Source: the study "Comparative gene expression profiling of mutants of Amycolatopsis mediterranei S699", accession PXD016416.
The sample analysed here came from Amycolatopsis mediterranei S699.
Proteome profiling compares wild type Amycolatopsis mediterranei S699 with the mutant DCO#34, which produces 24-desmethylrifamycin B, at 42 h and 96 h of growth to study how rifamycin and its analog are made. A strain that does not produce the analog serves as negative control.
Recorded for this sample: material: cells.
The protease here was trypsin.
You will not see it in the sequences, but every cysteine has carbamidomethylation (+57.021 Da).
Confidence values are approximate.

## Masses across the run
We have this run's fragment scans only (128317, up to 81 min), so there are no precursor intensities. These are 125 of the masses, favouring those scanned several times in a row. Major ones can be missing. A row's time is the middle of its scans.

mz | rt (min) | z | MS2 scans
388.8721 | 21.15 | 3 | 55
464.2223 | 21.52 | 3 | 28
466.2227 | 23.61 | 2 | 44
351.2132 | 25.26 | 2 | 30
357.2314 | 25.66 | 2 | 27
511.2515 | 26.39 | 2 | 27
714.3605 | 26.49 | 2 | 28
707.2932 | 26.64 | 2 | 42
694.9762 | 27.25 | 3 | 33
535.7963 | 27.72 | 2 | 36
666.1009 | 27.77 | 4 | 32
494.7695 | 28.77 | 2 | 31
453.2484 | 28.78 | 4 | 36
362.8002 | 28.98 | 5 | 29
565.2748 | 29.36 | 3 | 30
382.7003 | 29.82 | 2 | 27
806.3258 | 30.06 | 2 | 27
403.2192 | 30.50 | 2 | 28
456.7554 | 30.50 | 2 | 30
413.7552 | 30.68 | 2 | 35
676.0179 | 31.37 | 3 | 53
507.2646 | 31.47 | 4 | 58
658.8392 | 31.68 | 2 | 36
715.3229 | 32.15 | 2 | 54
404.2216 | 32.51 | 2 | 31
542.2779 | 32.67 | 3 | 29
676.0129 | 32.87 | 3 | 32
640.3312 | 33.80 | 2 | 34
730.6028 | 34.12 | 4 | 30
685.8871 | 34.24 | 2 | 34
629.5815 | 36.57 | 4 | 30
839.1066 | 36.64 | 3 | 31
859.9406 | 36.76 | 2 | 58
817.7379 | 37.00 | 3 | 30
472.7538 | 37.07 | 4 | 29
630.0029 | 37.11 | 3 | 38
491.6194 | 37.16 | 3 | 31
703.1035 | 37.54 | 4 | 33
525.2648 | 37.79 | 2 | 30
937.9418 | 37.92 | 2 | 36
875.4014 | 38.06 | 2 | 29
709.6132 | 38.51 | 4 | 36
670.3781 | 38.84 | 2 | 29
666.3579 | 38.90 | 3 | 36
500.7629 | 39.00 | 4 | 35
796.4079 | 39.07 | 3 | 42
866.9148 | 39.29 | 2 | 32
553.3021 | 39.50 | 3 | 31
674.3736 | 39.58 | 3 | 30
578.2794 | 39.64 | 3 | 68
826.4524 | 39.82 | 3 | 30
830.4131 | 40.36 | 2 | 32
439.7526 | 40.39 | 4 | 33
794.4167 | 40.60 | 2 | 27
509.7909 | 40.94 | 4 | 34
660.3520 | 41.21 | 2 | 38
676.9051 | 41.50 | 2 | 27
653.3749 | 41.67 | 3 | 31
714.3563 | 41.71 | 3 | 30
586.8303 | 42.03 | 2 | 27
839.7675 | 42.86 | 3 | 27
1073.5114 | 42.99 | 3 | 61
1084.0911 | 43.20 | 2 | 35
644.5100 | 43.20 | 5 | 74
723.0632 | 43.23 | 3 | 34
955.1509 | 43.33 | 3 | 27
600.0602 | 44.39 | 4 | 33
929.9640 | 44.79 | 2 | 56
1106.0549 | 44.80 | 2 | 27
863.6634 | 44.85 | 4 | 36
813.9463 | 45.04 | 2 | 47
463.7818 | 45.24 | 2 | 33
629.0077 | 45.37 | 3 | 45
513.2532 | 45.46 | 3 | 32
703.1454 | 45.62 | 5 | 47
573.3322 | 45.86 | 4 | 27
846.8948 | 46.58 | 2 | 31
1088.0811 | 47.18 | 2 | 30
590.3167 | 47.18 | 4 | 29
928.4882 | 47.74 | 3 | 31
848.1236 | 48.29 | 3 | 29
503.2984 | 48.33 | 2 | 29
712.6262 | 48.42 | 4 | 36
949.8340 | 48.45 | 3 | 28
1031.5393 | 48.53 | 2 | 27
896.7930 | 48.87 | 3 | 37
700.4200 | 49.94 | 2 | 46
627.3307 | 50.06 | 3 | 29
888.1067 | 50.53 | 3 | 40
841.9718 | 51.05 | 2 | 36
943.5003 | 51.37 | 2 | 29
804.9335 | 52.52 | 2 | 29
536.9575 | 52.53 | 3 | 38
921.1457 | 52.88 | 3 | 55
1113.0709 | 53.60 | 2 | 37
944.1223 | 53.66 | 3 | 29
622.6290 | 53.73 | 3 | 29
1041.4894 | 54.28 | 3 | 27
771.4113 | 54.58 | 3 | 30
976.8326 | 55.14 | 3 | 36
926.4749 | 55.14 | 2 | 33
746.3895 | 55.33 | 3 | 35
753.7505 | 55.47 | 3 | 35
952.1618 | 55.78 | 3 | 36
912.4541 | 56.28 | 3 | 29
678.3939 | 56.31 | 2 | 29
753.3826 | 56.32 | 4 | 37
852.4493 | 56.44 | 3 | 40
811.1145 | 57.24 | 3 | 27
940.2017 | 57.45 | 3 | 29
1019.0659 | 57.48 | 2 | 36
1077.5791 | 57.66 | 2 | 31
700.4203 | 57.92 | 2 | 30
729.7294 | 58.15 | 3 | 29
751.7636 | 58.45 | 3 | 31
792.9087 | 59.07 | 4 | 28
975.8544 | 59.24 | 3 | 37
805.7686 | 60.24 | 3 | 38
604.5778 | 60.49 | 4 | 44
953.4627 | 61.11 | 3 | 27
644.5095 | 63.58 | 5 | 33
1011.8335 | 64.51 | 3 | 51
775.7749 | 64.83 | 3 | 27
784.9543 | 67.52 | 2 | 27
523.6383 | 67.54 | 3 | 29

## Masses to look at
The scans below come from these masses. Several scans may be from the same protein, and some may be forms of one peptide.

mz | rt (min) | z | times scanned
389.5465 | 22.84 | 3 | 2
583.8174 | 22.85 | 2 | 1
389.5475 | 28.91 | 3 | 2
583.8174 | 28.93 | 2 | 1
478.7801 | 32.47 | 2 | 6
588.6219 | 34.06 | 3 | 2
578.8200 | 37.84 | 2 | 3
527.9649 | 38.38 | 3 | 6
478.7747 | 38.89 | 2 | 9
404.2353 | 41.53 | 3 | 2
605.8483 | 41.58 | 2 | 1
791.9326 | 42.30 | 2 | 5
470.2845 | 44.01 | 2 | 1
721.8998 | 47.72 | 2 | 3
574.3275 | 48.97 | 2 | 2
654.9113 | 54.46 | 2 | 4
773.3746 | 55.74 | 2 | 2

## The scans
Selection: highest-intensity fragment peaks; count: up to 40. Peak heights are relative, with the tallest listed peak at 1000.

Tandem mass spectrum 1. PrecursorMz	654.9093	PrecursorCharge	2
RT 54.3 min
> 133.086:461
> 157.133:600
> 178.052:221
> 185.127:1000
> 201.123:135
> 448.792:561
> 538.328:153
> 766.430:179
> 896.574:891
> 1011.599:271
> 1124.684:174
Peaks accounted for:
* 157.13 = a2
* 185.13 = b2
* 448.79 = y8^2
* 896.57 = y8
* 1011.60 = y9
* 1124.68 = y10
What it could be:
- LAIDPDLVLLVK - probable, 90%
Protein: Diguanylate cyclase/phosphodiesterase (RAM_14610, A0A9R0NVP8)

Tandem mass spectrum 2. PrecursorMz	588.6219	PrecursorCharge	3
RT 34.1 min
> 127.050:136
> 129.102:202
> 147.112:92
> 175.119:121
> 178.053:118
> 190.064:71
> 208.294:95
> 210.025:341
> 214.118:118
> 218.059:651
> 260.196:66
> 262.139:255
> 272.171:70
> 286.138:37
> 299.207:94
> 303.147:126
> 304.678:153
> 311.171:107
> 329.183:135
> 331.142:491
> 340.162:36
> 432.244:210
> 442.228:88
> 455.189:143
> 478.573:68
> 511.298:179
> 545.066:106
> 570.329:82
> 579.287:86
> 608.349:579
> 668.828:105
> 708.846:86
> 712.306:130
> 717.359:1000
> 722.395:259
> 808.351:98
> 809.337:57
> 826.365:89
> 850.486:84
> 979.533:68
Peaks accounted for:
* 175.12 = y1
* 190.06 = a2
* 218.06 = b2
* 272.17 = y2
* 303.15 = a3
* 304.68 = y6^2
* 331.14 = b3
* 340.16 = int PGGQ
* 455.19 = int PGGQD
* 478.57 = y14^3
* 511.30 = y5
* 608.35 = y6
* 668.83 = y13^2
* 708.85 = y14-NH3^2
* 717.36 = y14^2
* 722.40 = y7
* 850.49 = y8
* 979.53 = y9
What it could be:
- CGLPGGQDEKNPPAAPR - secure, 99%
Protein: RNA polymerase-binding protein RbpA (rbpA, A0A9R0U861)

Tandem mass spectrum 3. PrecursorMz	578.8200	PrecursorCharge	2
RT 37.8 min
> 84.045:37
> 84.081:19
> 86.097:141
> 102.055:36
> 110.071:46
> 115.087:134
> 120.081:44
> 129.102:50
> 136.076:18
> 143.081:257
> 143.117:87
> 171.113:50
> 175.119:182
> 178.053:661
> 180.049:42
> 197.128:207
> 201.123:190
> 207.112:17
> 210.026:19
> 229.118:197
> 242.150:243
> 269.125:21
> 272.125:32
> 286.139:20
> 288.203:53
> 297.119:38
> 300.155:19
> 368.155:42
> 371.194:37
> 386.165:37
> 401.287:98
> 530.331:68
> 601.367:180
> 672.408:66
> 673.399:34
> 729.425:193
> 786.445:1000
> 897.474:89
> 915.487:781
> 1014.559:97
Peaks accounted for:
* 84.05 = immonium E-H2O
* 86.10 = immonium L/I
* 102.06 = immonium E
* 115.09 = a2
* 143.08 = b2
* 143.12 = int AV-CO
* 171.11 = int AV
* 175.12 = y1
* 201.12 = int VE-CO
* 229.12 = int VE
* 242.15 = b3
* 272.13 = int AAE
* 286.14 = int VEG
* 288.20 = y2
* 300.16 = int AVE
* 371.19 = b4
* 401.29 = y3
* 530.33 = y4
* 601.37 = y5
* 672.41 = y6
* 729.43 = y7
* 786.45 = y8
* 897.47 = y9-H2O
* 915.49 = y9
* 1014.56 = y10
What it could be:
- AAVEGGAAELLR - secure, 99%
Protein: Diguanylate cyclase/phosphodiesterase (RAM_14610, A0A9R0NVP8)

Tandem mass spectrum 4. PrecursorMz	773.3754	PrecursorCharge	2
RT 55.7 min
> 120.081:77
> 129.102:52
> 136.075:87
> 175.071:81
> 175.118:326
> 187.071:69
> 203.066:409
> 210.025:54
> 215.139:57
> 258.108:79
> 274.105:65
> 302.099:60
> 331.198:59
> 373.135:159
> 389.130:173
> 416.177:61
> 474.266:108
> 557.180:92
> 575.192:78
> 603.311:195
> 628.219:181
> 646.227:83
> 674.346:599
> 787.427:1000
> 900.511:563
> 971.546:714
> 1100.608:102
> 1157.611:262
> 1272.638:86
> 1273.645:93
Peaks accounted for:
* 175.07 = a2
* 175.12 = y1
* 187.07 = int DA
* 203.07 = b2
* 258.11 = int GEA
* 274.11 = b3
* 302.10 = int DAD
* 373.14 = int ADGE
* 389.13 = b4
* 474.27 = y4
* 557.18 = b6-H2O
* 575.19 = b6
* 603.31 = y5
* 628.22 = b7-H2O
* 646.23 = b7
* 674.35 = y6
* 787.43 = y7
* 900.51 = y8
* 971.55 = y9
* 1157.61 = y11
* 1272.64 = y12
* 1273.65 = y12 M+1
What it could be:
- SDADGEAILAEALDR - secure, 99%
Protein: RNA polymerase-binding protein RbpA (rbpA, A0A9R0U861)

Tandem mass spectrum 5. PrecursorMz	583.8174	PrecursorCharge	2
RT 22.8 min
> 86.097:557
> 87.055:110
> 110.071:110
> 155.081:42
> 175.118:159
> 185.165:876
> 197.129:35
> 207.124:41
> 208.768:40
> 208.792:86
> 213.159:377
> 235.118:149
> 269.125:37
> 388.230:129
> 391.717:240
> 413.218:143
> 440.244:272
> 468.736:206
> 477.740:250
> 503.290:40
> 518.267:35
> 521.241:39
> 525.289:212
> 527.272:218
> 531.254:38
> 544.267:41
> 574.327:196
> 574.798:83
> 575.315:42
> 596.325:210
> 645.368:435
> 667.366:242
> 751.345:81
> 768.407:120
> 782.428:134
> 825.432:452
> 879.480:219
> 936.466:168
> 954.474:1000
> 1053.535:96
Peaks accounted for:
* 86.10 = immonium L/I
* 110.07 = immonium H
* 175.12 = y1
* 185.17 = a2
* 213.16 = b2
* 388.23 = y4
* 413.22 = y9^2
* 468.74 = y10-H2O^2
* 477.74 = y10^2
* 518.27 = y11-H2O^2
* 525.29 = y5
* 527.27 = y11^2
* 596.33 = y6
* 667.37 = y7
* 768.41 = y8
* 825.43 = y9
* 936.47 = y10-H2O
* 954.47 = y10
* 1053.54 = y11
What it could be:
- IVEGTAAHAAAR - secure, 99%
Protein: GntR family transcriptional regulator (RAM_11120, A0A9R0NU63)

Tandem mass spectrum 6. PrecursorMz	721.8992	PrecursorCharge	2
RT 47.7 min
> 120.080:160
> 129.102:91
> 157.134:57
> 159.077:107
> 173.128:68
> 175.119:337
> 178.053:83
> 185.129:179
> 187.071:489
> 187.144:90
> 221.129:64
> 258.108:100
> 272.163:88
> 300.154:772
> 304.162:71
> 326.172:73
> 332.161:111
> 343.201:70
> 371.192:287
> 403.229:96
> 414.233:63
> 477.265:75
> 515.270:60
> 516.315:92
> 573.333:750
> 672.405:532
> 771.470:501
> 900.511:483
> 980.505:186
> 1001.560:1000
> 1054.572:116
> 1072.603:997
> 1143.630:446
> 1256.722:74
Peaks accounted for:
* 157.13 = int LA-CO
* 159.08 = a2
* 175.12 = y1
* 185.13 = int LA
* 187.07 = b2
* 272.16 = a3
* 300.15 = b3
* 304.16 = y2
* 371.19 = b4
* 403.23 = y3
* 516.32 = y4
* 573.33 = y5
* 672.41 = y6
* 771.47 = y7
* 900.51 = y8
* 1001.56 = y9
* 1054.57 = y10-H2O
* 1072.60 = y10
* 1143.63 = y11
* 1256.72 = y12
What it could be:
- GELAATEVVGLVER - secure, 99%
Protein: Diguanylate cyclase/phosphodiesterase (RAM_14610, A0A9R0NVP8)

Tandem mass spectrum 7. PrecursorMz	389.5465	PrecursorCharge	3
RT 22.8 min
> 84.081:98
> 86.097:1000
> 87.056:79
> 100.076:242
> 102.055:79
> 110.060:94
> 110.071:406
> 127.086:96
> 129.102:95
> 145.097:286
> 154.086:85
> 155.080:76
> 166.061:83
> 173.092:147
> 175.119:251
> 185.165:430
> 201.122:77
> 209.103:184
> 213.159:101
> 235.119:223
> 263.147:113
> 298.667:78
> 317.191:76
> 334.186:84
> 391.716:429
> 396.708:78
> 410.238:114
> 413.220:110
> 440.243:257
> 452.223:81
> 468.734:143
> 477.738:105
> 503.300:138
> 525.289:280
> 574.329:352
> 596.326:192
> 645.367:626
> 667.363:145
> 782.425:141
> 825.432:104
Same neutral mass as scan 5, in a different charge state and at about the same time. The peaks in common include that scan's b2, y1, y5, y6, y7, y9, y9^2 and y10^2.
Peaks accounted for:
* 86.10 = immonium L/I
* 102.06 = immonium E
* 110.07 = immonium H
* 145.10 = int TA-CO
* 155.08 = int TA-H2O
* 173.09 = int TA
* 175.12 = y1
* 185.17 = a2
* 209.10 = int AH
* 213.16 = b2
* 263.15 = y5^2
* 298.67 = y6^2
* 317.19 = y3
* 334.19 = y7^2
* 413.22 = y9^2
* 468.73 = y10-H2O^2
* 477.74 = y10^2
* 525.29 = y5
* 596.33 = y6
* 667.36 = y7
* 825.43 = y9
What it could be:
- IVEGTAAHAAAR - secure, 99%
Protein: GntR family transcriptional regulator (RAM_11120, A0A9R0NU63)

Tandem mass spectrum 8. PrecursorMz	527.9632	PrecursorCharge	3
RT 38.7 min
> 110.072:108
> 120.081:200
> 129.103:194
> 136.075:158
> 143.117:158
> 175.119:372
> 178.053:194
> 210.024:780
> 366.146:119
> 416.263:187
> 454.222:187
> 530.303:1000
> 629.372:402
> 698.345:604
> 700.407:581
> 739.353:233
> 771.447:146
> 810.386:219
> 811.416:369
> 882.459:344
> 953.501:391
Peaks accounted for:
* 175.12 = y1
* 416.26 = y4
* 530.30 = y5
* 629.37 = y6
* 698.35 = b6
* 700.41 = y7
* 771.45 = y8
* 882.46 = b8
* 953.50 = b9
What it could be:
- LSRPDELAAVNAGLR - secure, 99%
Protein: Diguanylate cyclase/phosphodiesterase (RAM_14610, A0A9R0NVP8)

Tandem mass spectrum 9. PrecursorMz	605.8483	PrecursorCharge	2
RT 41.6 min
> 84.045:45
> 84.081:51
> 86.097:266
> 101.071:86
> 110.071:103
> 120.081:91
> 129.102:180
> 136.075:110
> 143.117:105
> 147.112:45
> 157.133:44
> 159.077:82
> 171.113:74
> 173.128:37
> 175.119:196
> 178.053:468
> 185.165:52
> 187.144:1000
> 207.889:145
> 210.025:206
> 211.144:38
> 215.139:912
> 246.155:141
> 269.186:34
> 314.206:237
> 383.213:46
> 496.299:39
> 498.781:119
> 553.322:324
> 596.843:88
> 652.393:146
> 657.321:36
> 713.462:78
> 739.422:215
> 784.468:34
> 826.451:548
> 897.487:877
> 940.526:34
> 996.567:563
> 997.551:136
Peaks accounted for:
* 86.10 = immonium L/I
* 110.07 = immonium H
* 143.12 = int VA-CO
* 159.08 = int AS
* 171.11 = int VA
* 175.12 = y1
* 187.14 = a2
* 215.14 = b2
* 246.16 = y2
* 314.21 = b3
* 383.21 = y3
* 496.30 = y4
* 498.78 = y10^2
* 553.32 = y5
* 596.84 = parent-H2O^2
* 652.39 = y6
* 739.42 = y7
* 826.45 = y8
* 897.49 = y9
* 996.57 = y10
What it could be:
- TLVASSVGLHAR - secure, 99%
Protein: HPr family phosphocarrier protein (RAM_22905, A0A9R0U9V1)

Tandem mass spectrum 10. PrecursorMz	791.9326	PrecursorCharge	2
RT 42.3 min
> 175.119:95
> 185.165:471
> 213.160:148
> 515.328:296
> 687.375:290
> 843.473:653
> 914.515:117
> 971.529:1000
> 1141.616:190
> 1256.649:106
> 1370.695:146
Peaks accounted for:
* 175.12 = y1
* 185.17 = a2
* 213.16 = b2
* 515.33 = y4
* 687.38 = y6
* 843.47 = y8
* 914.52 = y9
* 971.53 = y10
* 1141.62 = y12
* 1256.65 = y13
* 1370.70 = y14
What it could be:
- VINDGLGAGVGDQVLR - secure, 99%
Protein: Diguanylate cyclase/phosphodiesterase (RAM_14610, A0A9R0NVP8)

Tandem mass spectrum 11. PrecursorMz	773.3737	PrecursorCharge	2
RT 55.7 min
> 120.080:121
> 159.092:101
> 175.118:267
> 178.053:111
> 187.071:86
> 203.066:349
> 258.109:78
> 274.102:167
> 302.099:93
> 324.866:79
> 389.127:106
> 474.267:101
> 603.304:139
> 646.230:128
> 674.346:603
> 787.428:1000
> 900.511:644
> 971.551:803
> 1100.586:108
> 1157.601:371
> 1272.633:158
The same precursor as scan 4 and at about the same time. Shared peaks include that scan's y4, y5, y6, y7, y8, y9, y11 and y12.
Peaks accounted for:
* 175.12 = y1
* 187.07 = int DA
* 203.07 = b2
* 258.11 = int GEA
* 274.10 = b3
* 302.10 = int DAD
* 389.13 = b4
* 474.27 = y4
* 603.30 = y5
* 646.23 = b7
* 674.35 = y6
* 787.43 = y7
* 900.51 = y8
* 971.55 = y9
* 1100.59 = y10
* 1157.60 = y11
* 1272.63 = y12
What it could be:
- SDADGEAILAEALDR - secure, 99%
Protein: RNA polymerase-binding protein RbpA (rbpA, A0A9R0U861)

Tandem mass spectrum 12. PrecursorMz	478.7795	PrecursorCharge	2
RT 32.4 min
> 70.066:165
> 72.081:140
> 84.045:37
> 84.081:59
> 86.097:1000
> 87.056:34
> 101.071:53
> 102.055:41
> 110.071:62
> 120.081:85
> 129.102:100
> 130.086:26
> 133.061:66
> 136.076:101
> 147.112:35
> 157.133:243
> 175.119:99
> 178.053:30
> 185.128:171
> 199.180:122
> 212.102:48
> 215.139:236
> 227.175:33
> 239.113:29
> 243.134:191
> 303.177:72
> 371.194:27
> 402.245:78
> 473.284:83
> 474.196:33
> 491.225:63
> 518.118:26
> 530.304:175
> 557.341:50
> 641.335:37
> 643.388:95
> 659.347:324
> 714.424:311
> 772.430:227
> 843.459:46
Peaks accounted for:
* 72.08 = immonium V
* 84.05 = immonium E-H2O
* 86.10 = immonium L/I
* 101.07 = immonium Q
* 102.06 = immonium E
* 175.12 = y1
* 215.14 = a2
* 243.13 = b2
* 371.19 = b4
* 402.25 = y3
* 473.28 = y4
* 643.39 = y6
* 714.42 = y7
* 843.46 = y8
What it could be:
- LEAGLAQVR - secure, 98%
Protein: Diguanylate cyclase/phosphodiesterase (RAM_14610, A0A9R0NVP8)
Further peaks fit a co-eluting peptide: ALIEQVGAR (2+, m/z 478.78): b2 185.13, y3 303.18, y5 530.30, y6 659.35, y7 772.43

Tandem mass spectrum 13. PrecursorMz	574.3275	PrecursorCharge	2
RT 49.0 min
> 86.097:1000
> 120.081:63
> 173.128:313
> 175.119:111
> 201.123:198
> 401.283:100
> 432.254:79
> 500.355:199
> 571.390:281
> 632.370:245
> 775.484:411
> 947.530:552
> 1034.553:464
Peaks accounted for:
* 86.10 = immonium L/I
* 120.08 = immonium F
* 173.13 = a2
* 175.12 = y1
* 201.12 = b2
* 401.28 = y3
* 500.36 = y4
* 571.39 = y5
* 775.48 = y7
* 947.53 = y9
* 1034.55 = y10
What it could be:
- LSGDGFAVLLR - secure, 99%
Protein: Diguanylate cyclase/phosphodiesterase (RAM_14610, A0A9R0NVP8)

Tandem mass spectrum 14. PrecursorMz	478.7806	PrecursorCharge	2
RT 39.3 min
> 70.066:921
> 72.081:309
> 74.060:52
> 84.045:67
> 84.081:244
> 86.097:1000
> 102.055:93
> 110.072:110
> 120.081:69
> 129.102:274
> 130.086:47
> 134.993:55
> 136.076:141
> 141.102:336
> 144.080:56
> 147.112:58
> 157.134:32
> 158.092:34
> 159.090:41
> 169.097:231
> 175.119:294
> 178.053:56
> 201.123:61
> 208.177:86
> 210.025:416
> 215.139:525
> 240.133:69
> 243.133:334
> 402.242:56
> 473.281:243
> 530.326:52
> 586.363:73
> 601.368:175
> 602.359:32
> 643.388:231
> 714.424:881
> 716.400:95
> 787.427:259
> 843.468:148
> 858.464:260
Same precursor as scan 12, but 7 min later. Shared peaks include scan 12's b2, y1, y3, y4, y6, y7 and y8.
Peaks accounted for:
* 72.08 = immonium V
* 84.05 = immonium E-H2O
* 86.10 = immonium L/I
* 102.06 = immonium E
* 158.09 = y1-NH3
* 175.12 = y1
* 215.14 = a2
* 243.13 = b2
* 402.24 = y3
* 473.28 = y4
* 586.36 = y5
* 643.39 = y6
* 714.42 = y7
* 843.47 = y8
What it could be:
- LEAGLAQVR - secure, 99%
Protein: Diguanylate cyclase/phosphodiesterase (RAM_14610, A0A9R0NVP8)

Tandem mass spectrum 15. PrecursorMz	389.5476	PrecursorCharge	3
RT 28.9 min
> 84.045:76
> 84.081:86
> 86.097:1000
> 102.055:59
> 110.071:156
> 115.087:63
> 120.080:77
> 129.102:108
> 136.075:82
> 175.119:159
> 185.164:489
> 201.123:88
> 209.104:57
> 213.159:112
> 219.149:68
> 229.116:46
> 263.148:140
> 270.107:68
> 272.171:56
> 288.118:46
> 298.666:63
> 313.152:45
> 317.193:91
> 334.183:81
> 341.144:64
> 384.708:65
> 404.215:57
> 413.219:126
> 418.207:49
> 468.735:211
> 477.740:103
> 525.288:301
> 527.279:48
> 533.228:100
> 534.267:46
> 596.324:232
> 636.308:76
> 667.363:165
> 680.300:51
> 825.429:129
The same neutral mass as scan 5, in a different charge state, but 6 min later. Recurring here: that scan's y1, y5, y6, y7, y9, y9^2, y10^2 and y11^2.
Peaks accounted for:
* 84.05 = immonium E-H2O
* 86.10 = immonium L/I
* 102.06 = immonium E
* 110.07 = immonium H
* 175.12 = y1
* 185.16 = a2
* 201.12 = int VE-CO
* 209.10 = int AH
* 213.16 = b2
* 229.12 = int VE
* 263.15 = y5^2
* 270.11 = int EGT-H2O
* 288.12 = int EGT
* 298.67 = y6^2
* 317.19 = y3
* 334.18 = y7^2
* 384.71 = y8^2
* 404.22 = y9-H2O^2
* 413.22 = y9^2
* 468.74 = y10-H2O^2
* 477.74 = y10^2
* 525.29 = y5
* 527.28 = y11^2
* 596.32 = y6
* 667.36 = y7
* 825.43 = y9
What it could be:
- IVEGTAAHAAAR - secure, 99%
Protein: GntR family transcriptional regulator (RAM_11120, A0A9R0NU63)

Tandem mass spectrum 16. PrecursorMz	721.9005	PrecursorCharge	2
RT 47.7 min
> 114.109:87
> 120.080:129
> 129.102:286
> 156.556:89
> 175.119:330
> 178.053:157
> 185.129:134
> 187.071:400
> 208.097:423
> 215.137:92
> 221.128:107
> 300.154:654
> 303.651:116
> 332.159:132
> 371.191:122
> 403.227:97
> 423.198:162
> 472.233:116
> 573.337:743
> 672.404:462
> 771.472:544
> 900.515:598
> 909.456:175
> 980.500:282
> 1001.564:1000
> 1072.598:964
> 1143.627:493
Same precursor as scan 6 and at about the same time. The peaks in common include scan 6's y3, y5, y6, y7, y8, y9, y10 and y11.
Peaks accounted for:
* 175.12 = y1
* 185.13 = int LA
* 187.07 = b2
* 300.15 = b3
* 371.19 = b4
* 403.23 = y3
* 573.34 = y5
* 672.40 = y6
* 771.47 = y7
* 900.52 = y8
* 909.46 = b10-H2O
* 1001.56 = y9
* 1072.60 = y10
* 1143.63 = y11
What it could be:
- GELAATEVVGLVER - probable, 90%
Protein: Diguanylate cyclase/phosphodiesterase (RAM_14610, A0A9R0NVP8)

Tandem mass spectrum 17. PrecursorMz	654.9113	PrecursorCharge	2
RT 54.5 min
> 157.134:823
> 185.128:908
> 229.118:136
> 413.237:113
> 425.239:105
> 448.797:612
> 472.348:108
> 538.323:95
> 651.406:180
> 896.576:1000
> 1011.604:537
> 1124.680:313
Same precursor as scan 1 and at about the same time. Recurring here: scan 1's b2, y8, y8^2, y9 and y10.
Peaks accounted for:
* 157.13 = a2
* 185.13 = b2
* 229.12 = int ID
* 413.24 = b4
* 425.24 = int PDLV
* 448.80 = y8^2
* 472.35 = y4
* 538.32 = int PDLVL
* 651.41 = int PDLVLL
* 896.58 = y8
* 1011.60 = y9
* 1124.68 = y10
What it could be:
- LAIDPDLVLLVK - probable, 90%
Protein: Diguanylate cyclase/phosphodiesterase (RAM_14610, A0A9R0NVP8)

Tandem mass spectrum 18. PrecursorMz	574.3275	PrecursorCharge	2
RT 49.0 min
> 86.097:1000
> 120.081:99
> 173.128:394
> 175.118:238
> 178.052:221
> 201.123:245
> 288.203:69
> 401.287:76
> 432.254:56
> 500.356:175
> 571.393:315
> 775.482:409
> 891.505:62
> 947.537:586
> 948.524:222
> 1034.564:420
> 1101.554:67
The same precursor as scan 13 and at about the same time. Recurring here: that scan's b2, y1, y3, y4, y5, y7, y9 and y10.
Peaks accounted for:
* 86.10 = immonium L/I
* 120.08 = immonium F
* 173.13 = a2
* 175.12 = y1
* 201.12 = b2
* 288.20 = y2
* 401.29 = y3
* 500.36 = y4
* 571.39 = y5
* 775.48 = y7
* 947.54 = y9
* 1034.56 = y10
What it could be:
- LSGDGFAVLLR - secure, 99%
Protein: Diguanylate cyclase/phosphodiesterase (RAM_14610, A0A9R0NVP8)

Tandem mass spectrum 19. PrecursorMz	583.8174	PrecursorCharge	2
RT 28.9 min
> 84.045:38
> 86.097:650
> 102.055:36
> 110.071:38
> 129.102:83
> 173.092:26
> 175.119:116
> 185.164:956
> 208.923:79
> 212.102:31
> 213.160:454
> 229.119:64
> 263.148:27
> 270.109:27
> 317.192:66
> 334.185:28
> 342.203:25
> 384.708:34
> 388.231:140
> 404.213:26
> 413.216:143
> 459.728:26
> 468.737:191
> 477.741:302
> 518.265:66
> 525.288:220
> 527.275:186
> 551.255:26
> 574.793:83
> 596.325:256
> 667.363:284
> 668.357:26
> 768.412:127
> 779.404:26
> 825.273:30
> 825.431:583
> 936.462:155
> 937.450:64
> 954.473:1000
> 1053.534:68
The same precursor as scan 5, but 6 min later. Shared peaks include scan 5's y7, y8, y9, y9^2, y10, y10^2, y11 and y11^2.
Peaks accounted for:
* 84.05 = immonium E-H2O
* 86.10 = immonium L/I
* 102.06 = immonium E
* 110.07 = immonium H
* 173.09 = int TA
* 175.12 = y1
* 185.16 = a2
* 213.16 = b2
* 229.12 = int VE
* 317.19 = y3
* 334.19 = y7^2
* 342.20 = b3
* 384.71 = y8^2
* 388.23 = y4
* 404.21 = y9-H2O^2
* 413.22 = y9^2
* 468.74 = y10-H2O^2
* 477.74 = y10^2
* 518.27 = y11-H2O^2
* 525.29 = y5
* 527.28 = y11^2
* 596.33 = y6
* 667.36 = y7
* 768.41 = y8
* 779.40 = b8
* 825.43 = y9
* 936.46 = y10-H2O
* 937.45 = y10-NH3
* 954.47 = y10
* 1053.53 = y11
What it could be:
- IVEGTAAHAAAR - secure, 99%
Protein: GntR family transcriptional regulator (RAM_11120, A0A9R0NU63)

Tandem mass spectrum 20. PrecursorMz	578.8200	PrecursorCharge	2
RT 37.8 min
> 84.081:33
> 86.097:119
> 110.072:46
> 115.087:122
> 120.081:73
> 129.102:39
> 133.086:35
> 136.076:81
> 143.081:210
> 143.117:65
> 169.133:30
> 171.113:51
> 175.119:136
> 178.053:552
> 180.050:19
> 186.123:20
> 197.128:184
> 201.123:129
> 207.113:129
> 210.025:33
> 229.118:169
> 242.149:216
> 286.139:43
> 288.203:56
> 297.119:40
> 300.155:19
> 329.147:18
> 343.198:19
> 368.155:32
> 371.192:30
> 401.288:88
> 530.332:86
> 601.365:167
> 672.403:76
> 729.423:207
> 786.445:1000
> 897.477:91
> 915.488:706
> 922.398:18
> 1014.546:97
Same precursor as scan 3 and at about the same time. Recurring here: that scan's y3, y4, y5, y6, y7, y8, y9 and y10.
Peaks accounted for:
* 86.10 = immonium L/I
* 115.09 = a2
* 143.08 = b2
* 143.12 = int AV-CO
* 171.11 = int AV
* 175.12 = y1
* 201.12 = int VE-CO
* 229.12 = int VE
* 242.15 = b3
* 286.14 = int VEG
* 288.20 = y2
* 300.16 = int AVE
* 329.15 = int GAAE
* 343.20 = a4
* 371.19 = b4
* 401.29 = y3
* 530.33 = y4
* 601.37 = y5
* 672.40 = y6
* 729.42 = y7
* 786.45 = y8
* 897.48 = y9-H2O
* 915.49 = y9
* 1014.55 = y10
What it could be:
- AAVEGGAAELLR - secure, 99%
Protein: Diguanylate cyclase/phosphodiesterase (RAM_14610, A0A9R0NVP8)

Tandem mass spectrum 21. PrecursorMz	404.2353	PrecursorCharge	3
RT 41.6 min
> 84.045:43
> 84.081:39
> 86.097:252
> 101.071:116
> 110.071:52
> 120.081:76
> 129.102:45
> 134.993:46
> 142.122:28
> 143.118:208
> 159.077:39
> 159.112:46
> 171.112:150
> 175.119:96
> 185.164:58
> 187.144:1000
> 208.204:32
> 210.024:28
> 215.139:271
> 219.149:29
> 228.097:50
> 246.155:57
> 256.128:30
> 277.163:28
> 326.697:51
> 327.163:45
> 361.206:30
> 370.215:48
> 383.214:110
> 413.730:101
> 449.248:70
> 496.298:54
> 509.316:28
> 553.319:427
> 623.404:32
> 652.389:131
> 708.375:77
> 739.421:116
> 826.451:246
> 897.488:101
The same neutral mass as scan 9, in a different charge state and at about the same time. Recurring here: that scan's y2, y3, y4, y5, y6, y7, y8 and y9.
Peaks accounted for:
* 86.10 = immonium L/I
* 110.07 = immonium H
* 143.12 = int VA-CO
* 159.08 = int AS
* 171.11 = int VA
* 175.12 = y1
* 187.14 = a2
* 215.14 = b2
* 246.16 = y2
* 277.16 = y5^2
* 326.70 = y6^2
* 361.21 = y7-H2O^2
* 370.22 = y7^2
* 383.21 = y3
* 413.73 = y8^2
* 449.25 = y9^2
* 496.30 = y4
* 553.32 = y5
* 652.39 = y6
* 739.42 = y7
* 826.45 = y8
* 897.49 = y9
What it could be:
- TLVASSVGLHAR - secure, 99%
Protein: HPr family phosphocarrier protein (RAM_22905, A0A9R0U9V1)

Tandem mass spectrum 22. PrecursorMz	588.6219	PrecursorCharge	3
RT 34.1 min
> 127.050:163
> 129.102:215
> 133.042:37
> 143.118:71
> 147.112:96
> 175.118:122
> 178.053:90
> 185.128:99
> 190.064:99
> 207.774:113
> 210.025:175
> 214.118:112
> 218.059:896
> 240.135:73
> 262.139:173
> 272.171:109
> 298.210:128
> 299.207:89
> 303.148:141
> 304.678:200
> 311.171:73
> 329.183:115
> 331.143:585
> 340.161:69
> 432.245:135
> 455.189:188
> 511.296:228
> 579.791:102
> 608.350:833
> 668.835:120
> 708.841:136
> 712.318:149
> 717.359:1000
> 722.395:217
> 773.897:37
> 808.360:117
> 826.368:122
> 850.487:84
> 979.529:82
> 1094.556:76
The same precursor as scan 2 and at about the same time. Shared peaks include that scan's y5, y6, y6^2, y7, y8, y9, y13^2 and y14^2.
Peaks accounted for:
* 133.04 = a1
* 175.12 = y1
* 190.06 = a2
* 218.06 = b2
* 240.14 = int PAA
* 272.17 = y2
* 303.15 = a3
* 304.68 = y6^2
* 331.14 = b3
* 340.16 = int PGGQ
* 455.19 = int PGGQD
* 511.30 = y5
* 608.35 = y6
* 668.84 = y13^2
* 708.84 = y14-NH3^2
* 717.36 = y14^2
* 722.40 = y7
* 773.90 = y15^2
* 850.49 = y8
* 979.53 = y9
* 1094.56 = y10
What it could be:
- CGLPGGQDEKNPPAAPR - secure, 99%
Protein: RNA polymerase-binding protein RbpA (rbpA, A0A9R0U861)

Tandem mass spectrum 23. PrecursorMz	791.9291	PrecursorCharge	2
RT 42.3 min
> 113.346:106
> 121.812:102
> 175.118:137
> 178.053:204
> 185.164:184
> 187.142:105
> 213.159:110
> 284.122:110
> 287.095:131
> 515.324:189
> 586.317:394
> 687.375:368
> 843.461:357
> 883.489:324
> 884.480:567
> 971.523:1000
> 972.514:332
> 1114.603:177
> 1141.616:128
Same precursor as scan 10 and at about the same time. Shared peaks include that scan's b2, y1, y4, y6, y8, y10 and y12.
Peaks accounted for:
* 175.12 = y1
* 185.16 = a2
* 213.16 = b2
* 287.10 = int NDG
* 515.32 = y4
* 687.38 = y6
* 843.46 = y8
* 971.52 = y10
* 1141.62 = y12
What it could be:
- VINDGLGAGVGDQVLR - probable, 90%
Protein: Diguanylate cyclase/phosphodiesterase (RAM_14610, A0A9R0NVP8)

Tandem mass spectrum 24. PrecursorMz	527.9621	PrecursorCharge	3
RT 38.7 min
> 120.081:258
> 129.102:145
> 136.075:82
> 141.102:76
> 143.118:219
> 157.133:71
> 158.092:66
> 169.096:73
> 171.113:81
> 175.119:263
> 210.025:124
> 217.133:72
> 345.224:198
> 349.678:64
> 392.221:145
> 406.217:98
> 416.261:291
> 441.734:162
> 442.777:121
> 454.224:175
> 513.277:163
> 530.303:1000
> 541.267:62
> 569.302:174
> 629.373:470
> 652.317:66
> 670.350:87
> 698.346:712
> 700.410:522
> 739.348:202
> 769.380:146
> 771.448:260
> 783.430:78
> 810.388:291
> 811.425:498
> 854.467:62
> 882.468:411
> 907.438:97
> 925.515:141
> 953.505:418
Same precursor as scan 8 and at about the same time. Recurring here: scan 8's b8, b9, y1, y4, y5, y6, y7 and y8.
Peaks accounted for:
* 143.12 = int AV-CO
* 158.09 = y1-NH3
* 171.11 = int AV
* 175.12 = y1
* 345.22 = y3
* 349.68 = b6^2
* 406.22 = b7^2
* 416.26 = y4
* 441.73 = b8^2
* 513.28 = y5-NH3
* 530.30 = y5
* 569.30 = b5
* 629.37 = y6
* 670.35 = a6
* 698.35 = b6
* 700.41 = y7
* 771.45 = y8
* 783.43 = a7
* 811.43 = b7
* 854.47 = a8
* 882.47 = b8
* 925.52 = a9
* 953.51 = b9
What it could be:
- LSRPDELAAVNAGLR - secure, 99%
Protein: Diguanylate cyclase/phosphodiesterase (RAM_14610, A0A9R0NVP8)

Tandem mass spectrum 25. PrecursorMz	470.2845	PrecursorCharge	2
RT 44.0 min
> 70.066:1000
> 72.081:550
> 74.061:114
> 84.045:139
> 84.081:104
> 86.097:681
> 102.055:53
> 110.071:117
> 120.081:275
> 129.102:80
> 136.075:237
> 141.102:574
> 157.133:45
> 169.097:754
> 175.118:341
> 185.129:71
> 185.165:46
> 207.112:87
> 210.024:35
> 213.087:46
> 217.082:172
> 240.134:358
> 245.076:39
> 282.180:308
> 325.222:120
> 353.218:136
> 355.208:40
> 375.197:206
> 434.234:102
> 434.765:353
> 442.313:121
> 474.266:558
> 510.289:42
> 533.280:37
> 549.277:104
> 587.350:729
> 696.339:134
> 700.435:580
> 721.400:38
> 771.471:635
Peaks accounted for:
* 70.07 = immonium P
* 72.08 = immonium V
* 84.05 = immonium E-H2O
* 86.10 = immonium L/I
* 102.06 = immonium E
* 141.10 = a2
* 157.13 = int AL-CO
* 169.10 = b2
* 175.12 = y1
* 185.13 = int AL
* 240.13 = b3
* 282.18 = int PAL
* 325.22 = a4
* 353.22 = b4
* 375.20 = y3
* 434.77 = y8^2
* 474.27 = y4
* 587.35 = y5
* 700.44 = y6
* 771.47 = y7
What it could be:
- APALLVAER - secure, 99%
Protein: GntR family transcriptional regulator (RAM_11120, A0A9R0NU63)

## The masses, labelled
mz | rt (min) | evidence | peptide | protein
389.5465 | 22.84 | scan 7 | IVEGTAAHAAAR | GntR family transcriptional regulator (A0A9R0NU63)
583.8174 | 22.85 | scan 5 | IVEGTAAHAAAR | GntR family transcriptional regulator (A0A9R0NU63)
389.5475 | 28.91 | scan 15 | IVEGTAAHAAAR | GntR family transcriptional regulator (A0A9R0NU63)
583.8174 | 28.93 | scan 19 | IVEGTAAHAAAR | GntR family transcriptional regulator (A0A9R0NU63)
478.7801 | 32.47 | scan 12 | LEAGLAQVR | Diguanylate cyclase/phosphodiesterase (A0A9R0NVP8)
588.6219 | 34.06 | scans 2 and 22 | CGLPGGQDEKNPPAAPR | rbpA
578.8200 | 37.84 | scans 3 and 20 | AAVEGGAAELLR | Diguanylate cyclase/phosphodiesterase (A0A9R0NVP8)
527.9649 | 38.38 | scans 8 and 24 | LSRPDELAAVNAGLR | Diguanylate cyclase/phosphodiesterase (A0A9R0NVP8)
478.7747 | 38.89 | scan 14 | LEAGLAQVR | Diguanylate cyclase/phosphodiesterase (A0A9R0NVP8)
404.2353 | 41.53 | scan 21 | TLVASSVGLHAR | HPr family phosphocarrier protein (A0A9R0U9V1)
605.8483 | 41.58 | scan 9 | TLVASSVGLHAR | HPr family phosphocarrier protein (A0A9R0U9V1)
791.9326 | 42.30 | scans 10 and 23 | VINDGLGAGVGDQVLR | Diguanylate cyclase/phosphodiesterase (A0A9R0NVP8)
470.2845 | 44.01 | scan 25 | APALLVAER | GntR family transcriptional regulator (A0A9R0NU63)
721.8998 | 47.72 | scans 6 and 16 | GELAATEVVGLVER | Diguanylate cyclase/phosphodiesterase (A0A9R0NVP8)
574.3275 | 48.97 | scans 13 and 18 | LSGDGFAVLLR | Diguanylate cyclase/phosphodiesterase (A0A9R0NVP8)
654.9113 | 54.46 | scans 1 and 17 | LAIDPDLVLLVK | Diguanylate cyclase/phosphodiesterase (A0A9R0NVP8)
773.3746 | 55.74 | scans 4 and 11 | SDADGEAILAEALDR | rbpA

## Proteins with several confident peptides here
- Scans 1, 3, 6, 8, 10, 12, 13, 14, 16, 17, 18, 20, 23 and 24: 7 peptides of Diguanylate cyclase/phosphodiesterase (RAM_14610, A0A9R0NVP8). These scans cover residues 104-112, 214-229, 250-274, 302-313, 370-384 and 445-456 of its 605 residues.
- Scans 2, 4, 11 and 22: 2 peptides of RNA polymerase-binding protein RbpA (rbpA, A0A9R0U861). These scans cover residues 49-65 and 81-95 of its 103 residues.
- Scans 5, 7, 15, 19 and 25: 2 peptides of GntR family transcriptional regulator (RAM_11120, A0A9R0NU63). These scans cover residues 158-178 of its 249 residues.